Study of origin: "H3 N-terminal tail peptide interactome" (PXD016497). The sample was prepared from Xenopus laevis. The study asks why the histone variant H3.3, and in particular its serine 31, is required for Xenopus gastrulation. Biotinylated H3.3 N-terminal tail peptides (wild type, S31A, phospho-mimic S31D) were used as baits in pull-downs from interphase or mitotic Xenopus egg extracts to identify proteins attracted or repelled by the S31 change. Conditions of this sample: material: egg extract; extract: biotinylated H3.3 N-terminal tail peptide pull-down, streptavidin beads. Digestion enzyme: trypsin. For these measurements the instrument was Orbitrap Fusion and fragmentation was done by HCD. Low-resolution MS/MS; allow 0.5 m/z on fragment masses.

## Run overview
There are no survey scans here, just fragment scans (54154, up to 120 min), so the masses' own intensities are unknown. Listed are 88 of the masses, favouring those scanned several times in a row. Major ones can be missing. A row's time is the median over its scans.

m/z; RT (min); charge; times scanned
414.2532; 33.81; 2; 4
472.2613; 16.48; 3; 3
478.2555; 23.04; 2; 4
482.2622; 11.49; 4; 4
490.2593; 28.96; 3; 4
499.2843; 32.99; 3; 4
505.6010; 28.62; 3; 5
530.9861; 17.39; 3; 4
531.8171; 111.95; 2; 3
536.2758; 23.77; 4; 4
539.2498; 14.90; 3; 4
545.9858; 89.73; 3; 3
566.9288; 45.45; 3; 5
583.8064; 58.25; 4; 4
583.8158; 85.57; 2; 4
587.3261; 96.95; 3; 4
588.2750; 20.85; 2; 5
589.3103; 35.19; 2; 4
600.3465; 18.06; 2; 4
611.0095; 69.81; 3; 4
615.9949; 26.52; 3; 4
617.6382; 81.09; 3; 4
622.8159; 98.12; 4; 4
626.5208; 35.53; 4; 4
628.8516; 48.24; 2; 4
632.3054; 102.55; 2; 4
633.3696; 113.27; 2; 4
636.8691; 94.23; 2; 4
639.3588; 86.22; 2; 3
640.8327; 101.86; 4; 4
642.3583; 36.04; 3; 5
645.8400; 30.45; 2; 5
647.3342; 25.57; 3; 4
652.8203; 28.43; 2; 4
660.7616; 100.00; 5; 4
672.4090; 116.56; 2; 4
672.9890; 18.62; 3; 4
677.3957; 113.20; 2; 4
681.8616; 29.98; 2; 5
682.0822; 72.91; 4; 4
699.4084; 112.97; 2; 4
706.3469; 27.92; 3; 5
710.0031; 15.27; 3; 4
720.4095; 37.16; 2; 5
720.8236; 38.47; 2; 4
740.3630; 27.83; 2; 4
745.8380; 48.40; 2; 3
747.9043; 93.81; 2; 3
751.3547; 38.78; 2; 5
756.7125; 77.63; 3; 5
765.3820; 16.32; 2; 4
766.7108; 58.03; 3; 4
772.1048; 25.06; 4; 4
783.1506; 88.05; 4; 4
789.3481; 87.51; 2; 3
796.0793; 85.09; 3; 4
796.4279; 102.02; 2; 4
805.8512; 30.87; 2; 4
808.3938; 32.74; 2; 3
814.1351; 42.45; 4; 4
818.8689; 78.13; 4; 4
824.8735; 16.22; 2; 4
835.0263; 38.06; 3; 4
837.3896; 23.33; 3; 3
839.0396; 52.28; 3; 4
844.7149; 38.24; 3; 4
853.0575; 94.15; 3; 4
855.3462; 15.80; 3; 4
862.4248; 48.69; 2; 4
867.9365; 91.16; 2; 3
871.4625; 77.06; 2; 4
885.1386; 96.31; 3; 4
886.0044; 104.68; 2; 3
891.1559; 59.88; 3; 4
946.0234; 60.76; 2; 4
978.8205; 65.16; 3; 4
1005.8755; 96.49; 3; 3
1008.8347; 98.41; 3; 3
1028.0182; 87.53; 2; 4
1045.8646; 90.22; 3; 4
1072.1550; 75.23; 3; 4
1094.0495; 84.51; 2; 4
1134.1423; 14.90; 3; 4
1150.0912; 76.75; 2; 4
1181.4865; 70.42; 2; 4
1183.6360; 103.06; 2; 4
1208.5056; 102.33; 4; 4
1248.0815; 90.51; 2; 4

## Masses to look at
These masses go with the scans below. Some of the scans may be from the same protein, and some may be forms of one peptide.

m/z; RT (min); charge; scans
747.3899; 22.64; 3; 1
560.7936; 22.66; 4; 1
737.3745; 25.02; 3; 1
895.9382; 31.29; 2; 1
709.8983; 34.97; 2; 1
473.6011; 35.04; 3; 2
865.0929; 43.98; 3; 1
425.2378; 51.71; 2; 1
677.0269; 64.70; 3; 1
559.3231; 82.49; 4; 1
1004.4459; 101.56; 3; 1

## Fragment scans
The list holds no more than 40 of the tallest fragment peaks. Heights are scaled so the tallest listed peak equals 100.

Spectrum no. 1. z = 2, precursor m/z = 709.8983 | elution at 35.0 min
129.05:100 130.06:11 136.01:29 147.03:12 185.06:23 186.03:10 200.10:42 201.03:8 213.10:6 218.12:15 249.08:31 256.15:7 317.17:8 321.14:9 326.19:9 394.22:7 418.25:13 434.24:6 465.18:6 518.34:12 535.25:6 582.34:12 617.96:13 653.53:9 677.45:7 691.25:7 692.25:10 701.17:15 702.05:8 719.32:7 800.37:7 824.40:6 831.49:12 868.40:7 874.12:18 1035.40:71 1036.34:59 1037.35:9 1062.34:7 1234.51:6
Rank 1: LAAKPDIYETVAK
Estimated confidence: 99%
From: DNA replication licensing factor mcm5-A (mcm5-a, P55862)
Ions assigned:
129.05 100 y1-H2O+
130.06 11 ?
136.01 29 imm Y
147.03 12 y1+
185.06 23 b2+
186.03 10 ?
200.10 42 y2-H2O+
201.03 8 ?
213.10 6 ?
218.12 15 y2+
249.08 31 ?
256.15 7 b3+
317.17 8 y3+
321.14 9 ?
326.19 9 ?
394.22 7 ?
418.25 13 y4+
434.24 6 ?
465.18 6 ?
518.34 12 y9++
535.25 6 ?
582.34 12 y10++
617.96 13 y11++
653.53 9 y12++
677.45 7 ?
691.25 7 b7-H2O+
692.25 10 b7-NH3+ or y6-H2O+
701.17 15 parent-H2O++
702.05 8 ?
719.32 7 ?
800.37 7 ?
824.40 6 ?
831.49 12 ?
868.40 7 ?
874.12 18 ?
1035.40 71 y9+
1036.34 59 y9+ isotope
1037.35 9 ?
1062.34 7 ?
1234.51 6 y11+

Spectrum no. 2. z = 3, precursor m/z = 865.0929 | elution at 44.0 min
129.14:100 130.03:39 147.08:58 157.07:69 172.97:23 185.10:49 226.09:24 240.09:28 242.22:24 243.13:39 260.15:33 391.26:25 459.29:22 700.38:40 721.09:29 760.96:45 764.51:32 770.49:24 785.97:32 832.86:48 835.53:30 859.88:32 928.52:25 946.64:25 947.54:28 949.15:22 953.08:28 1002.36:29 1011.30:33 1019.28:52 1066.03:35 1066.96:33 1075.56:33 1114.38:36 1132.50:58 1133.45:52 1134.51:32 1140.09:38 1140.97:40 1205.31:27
Rank 1: ALEEKENEFQNKLQEQNEMIK isolated at M+1
Estimated confidence: 99%
From: Mitotic spindle assembly checkpoint protein MAD1 (mad1l1.L, A0A8J1LRU7)
Ions assigned:
129.14 100 y1-H2O+
130.03 39 ?
147.08 58 y1+
157.07 69 a2+
172.97 23 ?
185.10 49 b2+
226.09 24 ?
240.09 28 ?
242.22 24 y2-H2O+
243.13 39 ?
260.15 33 y2+
391.26 25 y3+
459.29 22 y11+++
700.38 40 b6+
721.09 29 ?
760.96 45 ?
764.51 32 ?
770.49 24 ?
785.97 32 ?
832.86 48 ?
835.53 30 ?
859.88 32 ?
928.52 25 ?
946.64 25 y15++
947.54 28 ?
949.15 22 ?
953.08 28 ?
1002.36 29 y8-NH3+ or y16-H2O++
1011.30 33 y16++
1019.28 52 y8+
1066.03 35 ?
1066.96 33 ?
1075.56 33 y17++
1114.38 36 ?
1132.50 58 y9+
1133.45 52 y9+ isotope
1134.51 32 ?
1140.09 38 y18++
1140.97 40 ?
1205.31 27 ?

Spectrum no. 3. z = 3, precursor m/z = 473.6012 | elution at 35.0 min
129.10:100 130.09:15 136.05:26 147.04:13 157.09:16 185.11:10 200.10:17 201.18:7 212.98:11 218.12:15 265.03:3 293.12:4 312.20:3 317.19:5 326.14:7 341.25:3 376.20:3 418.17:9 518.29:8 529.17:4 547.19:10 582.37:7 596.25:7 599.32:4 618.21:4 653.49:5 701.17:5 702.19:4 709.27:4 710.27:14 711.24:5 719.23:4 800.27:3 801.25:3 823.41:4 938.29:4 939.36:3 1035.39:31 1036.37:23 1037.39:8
Same neutral mass as scan 1, in a different charge state and at about the same time. Shared peaks include scan 1's y2+, y3+, y4+, y9+, y9++, y10++, y11++ and y12++.
Rank 1: LAAKPDIYETVAK
Estimated confidence: 99%
From: DNA replication licensing factor mcm5-A (mcm5-a, P55862)
Ions assigned:
129.10 100 y1-H2O+
130.09 15 ?
136.05 26 imm Y
147.04 13 y1+
157.09 16 a2+
185.11 10 b2+
200.10 17 y2-H2O+
201.18 7 ?
212.98 11 ?
218.12 15 y2+
265.03 3 ?
293.12 4 ?
312.20 3 ?
317.19 5 y3+
326.14 7 ?
341.25 3 ?
376.20 3 ?
418.17 9 y4+
518.29 8 y9++
529.17 4 y5-H2O+
547.19 10 y5+
582.37 7 y10++
596.25 7 b6+
599.32 4 ?
618.21 4 y11++
653.49 5 y12++
701.17 5 ?
702.19 4 ?
709.27 4 b7+
710.27 14 y6+
711.24 5 y6+ isotope
719.23 4 ?
800.27 3 ?
801.25 3 ?
823.41 4 y7+
938.29 4 y8+
939.36 3 ?
1035.39 31 y9+
1036.37 23 y9+ isotope
1037.39 8 ?

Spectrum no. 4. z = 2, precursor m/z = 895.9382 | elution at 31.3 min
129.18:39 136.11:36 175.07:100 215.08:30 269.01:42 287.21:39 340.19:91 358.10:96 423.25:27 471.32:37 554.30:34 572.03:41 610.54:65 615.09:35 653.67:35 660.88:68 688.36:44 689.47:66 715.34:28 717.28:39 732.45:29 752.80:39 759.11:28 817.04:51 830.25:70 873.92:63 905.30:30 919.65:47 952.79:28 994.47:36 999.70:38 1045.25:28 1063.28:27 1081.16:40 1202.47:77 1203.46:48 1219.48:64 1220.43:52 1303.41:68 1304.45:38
Rank 1: SAAGAITPQEEEEFRR
Estimated confidence: 90%
From: DNA replication licensing factor mcm5-A (mcm5-a, P55862)
Ions assigned:
129.18 39 ?
136.11 36 ?
175.07 100 y1+
215.08 30 ?
269.01 42 b4-H2O+
287.21 39 b4+
340.19 91 b5-H2O+
358.10 96 b5+
423.25 27 ?
471.32 37 b6+
554.30 34 b7-H2O+
572.03 41 ?
610.54 65 y9++
615.09 35 ?
653.67 35 ?
660.88 68 y10++
688.36 44 ?
689.47 66 ?
715.34 28 ?
717.28 39 y11++
732.45 29 ?
752.80 39 y12++
759.11 28 ?
817.04 51 y14++
830.25 70 ?
873.92 63 ?
905.30 30 ?
919.65 47 ?
952.79 28 ?
994.47 36 y7+
999.70 38 ?
1045.25 28 ?
1063.28 27 ?
1081.16 40 ?
1202.47 77 ?
1203.46 48 ?
1219.48 64 y9+
1220.43 52 y9+ isotope
1303.41 68 ?
1304.45 38 ?

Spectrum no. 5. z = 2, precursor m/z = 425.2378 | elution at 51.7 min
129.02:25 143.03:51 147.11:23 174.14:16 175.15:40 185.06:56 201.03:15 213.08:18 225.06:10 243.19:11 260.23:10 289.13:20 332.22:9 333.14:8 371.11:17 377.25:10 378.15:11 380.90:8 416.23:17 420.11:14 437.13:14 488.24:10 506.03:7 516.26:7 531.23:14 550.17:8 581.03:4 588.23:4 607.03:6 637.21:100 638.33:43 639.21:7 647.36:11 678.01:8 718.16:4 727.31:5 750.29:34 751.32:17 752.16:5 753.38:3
Rank 1: VLSLMMR
Estimated confidence: 98%
From: DNA replication licensing factor mcm5-A (mcm5-a, P55862)
Ions assigned:
129.02 25 ?
143.03 51 ?
147.11 23 ?
174.14 16 ?
175.15 40 y1+
185.06 56 a2+
201.03 15 ?
213.08 18 b2+
225.06 10 ?
243.19 11 ?
260.23 10 ?
289.13 20 y2-NH3+
332.22 9 ?
333.14 8 ?
371.11 17 ?
377.25 10 ?
378.15 11 ?
380.90 8 ?
416.23 17 parent-H2O++
420.11 14 y3-NH3+
437.13 14 y3+
488.24 10 ?
506.03 7 ?
516.26 7 a5+
531.23 14 ?
550.17 8 y4+
581.03 4 ?
588.23 4 ?
607.03 6 ?
637.21 100 y5+
638.33 43 y5+ isotope
639.21 7 ?
647.36 11 ?
678.01 8 ?
718.16 4 ?
727.31 5 ?
750.29 34 y6+
751.32 17 y6+ isotope
752.16 5 ?
753.38 3 ?

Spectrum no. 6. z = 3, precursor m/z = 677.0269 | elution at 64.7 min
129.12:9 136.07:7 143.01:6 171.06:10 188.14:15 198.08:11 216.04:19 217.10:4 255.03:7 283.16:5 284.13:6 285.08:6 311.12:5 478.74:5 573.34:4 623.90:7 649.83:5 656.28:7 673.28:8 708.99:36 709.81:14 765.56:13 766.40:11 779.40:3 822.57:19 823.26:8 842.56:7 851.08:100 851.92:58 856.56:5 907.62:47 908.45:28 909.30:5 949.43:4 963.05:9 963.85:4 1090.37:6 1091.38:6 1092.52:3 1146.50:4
Rank 1: NTIGNIAVRPGLEGYAMPR
Estimated confidence: 99%
From: DNA replication licensing factor mcm5-A (mcm5-a, P55862) (or a close relative)
Ions assigned:
129.12 9 ?
136.07 7 imm Y
143.01 6 ?
171.06 10 ?
188.14 15 a2+
198.08 11 b2-H2O+
216.04 19 b2+
217.10 4 ?
255.03 7 y2-NH3+
283.16 5 ?
284.13 6 ?
285.08 6 ?
311.12 5 b3-H2O+
478.74 5 ?
573.34 4 ?
623.90 7 y11++
649.83 5 ?
656.28 7 a7+
673.28 8 y12++
708.99 36 y13++
709.81 14 ?
765.56 13 y14++
766.40 11 ?
779.40 3 ?
822.57 19 y15++
823.26 8 y7+
842.56 7 ?
851.08 100 y16++
851.92 58 ?
856.56 5 ?
907.62 47 y17++
908.45 28 ?
909.30 5 ?
949.43 4 ?
963.05 9 ?
963.85 4 ?
1090.37 6 y10+
1091.38 6 ?
1092.52 3 ?
1146.50 4 ?

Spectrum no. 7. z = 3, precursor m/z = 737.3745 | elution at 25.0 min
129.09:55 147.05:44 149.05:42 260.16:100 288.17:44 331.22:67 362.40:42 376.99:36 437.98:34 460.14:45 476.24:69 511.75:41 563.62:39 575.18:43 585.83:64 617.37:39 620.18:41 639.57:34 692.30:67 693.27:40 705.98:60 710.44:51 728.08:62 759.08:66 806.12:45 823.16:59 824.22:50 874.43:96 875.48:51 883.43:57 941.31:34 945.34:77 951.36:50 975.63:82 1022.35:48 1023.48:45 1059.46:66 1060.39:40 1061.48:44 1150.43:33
Rank 1: MQALHELQAQNADNEQKIK isolated at M+1
Estimated confidence: 99%
From: Mitotic spindle assembly checkpoint protein MAD1 (mad1l1.L, A0A8J1LRU7)
Ions assigned:
129.09 55 y1-H2O+
147.05 44 y1+
149.05 42 ?
260.16 100 y2+
288.17 44 ?
331.22 67 b3+
362.40 42 ?
376.99 36 ?
437.98 34 ?
460.14 45 ?
476.24 69 b8++
511.75 41 b9++
563.62 39 ?
575.18 43 ?
585.83 64 ?
617.37 39 ?
620.18 41 ?
639.57 34 ?
692.30 67 ?
693.27 40 ?
705.98 60 ?
710.44 51 b6+
728.08 62 ?
759.08 66 ?
806.12 45 ?
823.16 59 b7+
824.22 50 ?
874.43 96 y7+
875.48 51 y7+ isotope
883.43 57 y15++
941.31 34 ?
945.34 77 y8+
951.36 50 b8+
975.63 82 y17++ or b17++
1022.35 48 b9+
1023.48 45 ?
1059.46 66 y9+
1060.39 40 y9+ isotope
1061.48 44 ?
1150.43 33 b10+

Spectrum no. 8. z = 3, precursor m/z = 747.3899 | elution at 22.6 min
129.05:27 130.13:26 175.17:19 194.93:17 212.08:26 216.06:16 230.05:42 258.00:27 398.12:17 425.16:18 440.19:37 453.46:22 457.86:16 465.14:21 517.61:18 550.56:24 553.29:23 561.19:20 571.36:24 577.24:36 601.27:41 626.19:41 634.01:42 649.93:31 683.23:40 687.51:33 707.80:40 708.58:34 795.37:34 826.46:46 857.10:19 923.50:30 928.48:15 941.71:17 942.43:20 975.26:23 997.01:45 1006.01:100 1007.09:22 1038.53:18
Rank 1: TQETEKQELTEQLEIHRK
Estimated confidence: 99%
From: Mitotic spindle assembly checkpoint protein MAD1 (mad1l1.L, A0A8J1LRU7)
Ions assigned:
129.05 27 y1-H2O+
130.13 26 ?
175.17 19 ?
194.93 17 ?
212.08 26 b2-H2O+
216.06 16 ?
230.05 42 b2+
258.00 27 ?
398.12 17 y6++
425.16 18 ?
440.19 37 y3+
453.46 22 ?
457.86 16 ?
465.14 21 ?
517.61 18 ?
550.56 24 ?
553.29 23 y4+
561.19 20 a5+
571.36 24 ?
577.24 36 y9++
601.27 41 ?
626.19 41 ?
634.01 42 y10++
649.93 31 ?
683.23 40 ?
687.51 33 ?
707.80 40 ?
708.58 34 ?
795.37 34 y6+
826.46 46 y13++
857.10 19 ?
923.50 30 y7+
928.48 15 ?
941.71 17 y15++
942.43 20 ?
975.26 23 ?
997.01 45 ?
1006.01 100 y16++
1007.09 22 ?
1038.53 18 b17-H2O++

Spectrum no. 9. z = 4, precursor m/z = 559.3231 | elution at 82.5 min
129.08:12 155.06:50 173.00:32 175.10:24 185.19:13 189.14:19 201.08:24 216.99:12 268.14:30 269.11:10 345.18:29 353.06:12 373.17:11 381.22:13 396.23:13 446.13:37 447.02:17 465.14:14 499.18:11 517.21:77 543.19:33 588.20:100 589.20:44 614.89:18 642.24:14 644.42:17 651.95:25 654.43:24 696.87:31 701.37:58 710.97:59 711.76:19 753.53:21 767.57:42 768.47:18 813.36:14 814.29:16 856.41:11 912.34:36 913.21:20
Rank 1: SEQMSHLVKIPGIIIAATAVR
Estimated confidence: 99%
From: DNA replication licensing factor mcm5-A (mcm5-a, P55862) (or a close relative)
Ions assigned:
129.08 12 ?
155.06 50 ?
173.00 32 y3++ or b3++
175.10 24 y1+
185.19 13 ?
189.14 19 ?
201.08 24 ?
216.99 12 b2+
268.14 30 ?
269.11 10 ?
345.18 29 y3+
353.06 12 ?
373.17 11 ?
381.22 13 ?
396.23 13 ?
446.13 37 y4+
447.02 17 ?
465.14 14 ?
499.18 11 y5-H2O+
517.21 77 y5+
543.19 33 ?
588.20 100 y6+
589.20 44 y6+ isotope
614.89 18 ?
642.24 14 ?
644.42 17 ?
651.95 25 ?
654.43 24 b12++
696.87 31 ?
701.37 58 y7+
710.97 59 b13++
711.76 19 ?
753.53 21 ?
767.57 42 b14++
768.47 18 ?
813.36 14 b7+
814.29 16 ?
856.41 11 ?
912.34 36 b8+
913.21 20 b8+ isotope

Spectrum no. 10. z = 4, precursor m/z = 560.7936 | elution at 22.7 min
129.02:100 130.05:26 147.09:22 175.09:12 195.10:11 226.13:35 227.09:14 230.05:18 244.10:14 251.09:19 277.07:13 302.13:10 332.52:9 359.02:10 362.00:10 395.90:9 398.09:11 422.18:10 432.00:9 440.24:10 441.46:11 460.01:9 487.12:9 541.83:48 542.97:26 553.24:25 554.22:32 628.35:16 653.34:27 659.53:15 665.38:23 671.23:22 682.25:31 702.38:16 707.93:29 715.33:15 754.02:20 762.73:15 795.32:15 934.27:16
Same neutral mass as scan 8, in a different charge state and at about the same time. Shared peaks include scan 8's b2+, y3+, y4+ and y6+.
Rank 1: TQETEKQELTEQLEIHRK
Estimated confidence: 99%
From: Mitotic spindle assembly checkpoint protein MAD1 (mad1l1.L, A0A8J1LRU7)
Ions assigned:
129.02 100 y1-H2O+
130.05 26 ?
147.09 22 y1+
175.09 12 ?
195.10 11 ?
226.13 35 ?
227.09 14 ?
230.05 18 b2+
244.10 14 ?
251.09 19 ?
277.07 13 y4++
302.13 10 ?
332.52 9 ?
359.02 10 b3+
362.00 10 ?
395.90 9 ?
398.09 11 ?
422.18 10 y3-H2O+
432.00 9 ?
440.24 10 y3+
441.46 11 ?
460.01 9 b4+
487.12 9 ?
541.83 48 ?
542.97 26 ?
553.24 25 y4+
554.22 32 ?
628.35 16 ?
653.34 27 ?
659.53 15 b11++
665.38 23 ?
671.23 22 y16+++
682.25 31 y5+
702.38 16 ?
707.93 29 ?
715.33 15 ?
754.02 20 ?
762.73 15 y12++
795.32 15 y6+
934.27 16 ?

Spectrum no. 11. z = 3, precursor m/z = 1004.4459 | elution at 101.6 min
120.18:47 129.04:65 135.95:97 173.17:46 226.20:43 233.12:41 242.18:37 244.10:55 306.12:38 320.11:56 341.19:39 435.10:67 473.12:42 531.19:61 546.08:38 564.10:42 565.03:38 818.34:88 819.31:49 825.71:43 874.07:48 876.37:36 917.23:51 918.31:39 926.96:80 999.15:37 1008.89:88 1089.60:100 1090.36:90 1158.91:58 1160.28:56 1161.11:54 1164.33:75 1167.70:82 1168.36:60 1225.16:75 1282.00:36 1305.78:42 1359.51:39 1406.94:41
Rank 1: [+42.0106]-SGFDDLGVYYSDSFGGEQQVGDDGQAKK
Estimated confidence: 90%
From: DNA replication licensing factor mcm5-A (mcm5-a, P55862)
Ions assigned:
120.18 47 imm F
129.04 65 y1-H2O+
135.95 97 imm Y
173.17 46 ?
226.20 43 ?
233.12 41 ?
242.18 37 ?
244.10 55 ?
306.12 38 a3+
320.11 56 ?
341.19 39 ?
435.10 67 ?
473.12 42 y14+++
531.19 61 y5+
546.08 38 b5-H2O+
564.10 42 b5+
565.03 38 ?
818.34 88 y8+
819.31 49 y8+ isotope
825.71 43 y16++
874.07 48 ?
876.37 36 ?
917.23 51 y9+
918.31 39 ?
926.96 80 y18++
999.15 37 ?
1008.89 88 y19++
1089.60 100 ?
1090.36 90 ?
1158.91 58 ?
1160.28 56 ?
1161.11 54 ?
1164.33 75 ?
1167.70 82 y22++
1168.36 60 ?
1225.16 75 ?
1282.00 36 y24++
1305.78 42 ?
1359.51 39 y13+
1406.94 41 ?

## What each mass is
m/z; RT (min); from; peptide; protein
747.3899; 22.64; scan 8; TQETEKQELTEQLEIHRK; mad1l1.L
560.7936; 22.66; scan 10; TQETEKQELTEQLEIHRK; mad1l1.L
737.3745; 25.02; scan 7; MQALHELQAQNADNEQKIK isolated at M+1; mad1l1.L
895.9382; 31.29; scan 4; SAAGAITPQEEEEFRR; mcm5-a
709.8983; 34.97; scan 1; LAAKPDIYETVAK; mcm5-a
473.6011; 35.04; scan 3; LAAKPDIYETVAK; mcm5-a
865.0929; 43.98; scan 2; ALEEKENEFQNKLQEQNEMIK isolated at M+1; mad1l1.L
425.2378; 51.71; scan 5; VLSLMMR; mcm5-a
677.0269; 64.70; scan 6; NTIGNIAVRPGLEGYAMPR; mcm5-a (or a close relative)
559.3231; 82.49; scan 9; SEQMSHLVKIPGIIIAATAVR; mcm5-a (or a close relative)
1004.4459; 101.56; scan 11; [+42.0106]-SGFDDLGVYYSDSFGGEQQVGDDGQAKK; mcm5-a

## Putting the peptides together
- Scans 1, 3, 4, 5, 6, 9 and 11: 6 peptides of DNA replication licensing factor mcm5-A (mcm5-a, P55862). These scans cover residues 2-29, 143-163, 178-196, 310-338 and 712-718 of its 735 residues. 2 of the peptides could also come from a close relative.
- Scans 2, 7, 8 and 10: 3 peptides of Mitotic spindle assembly checkpoint protein MAD1 (mad1l1.L, A0A8J1LRU7). These scans cover residues 113-133, 183-200 and 209-227 of its 730 residues.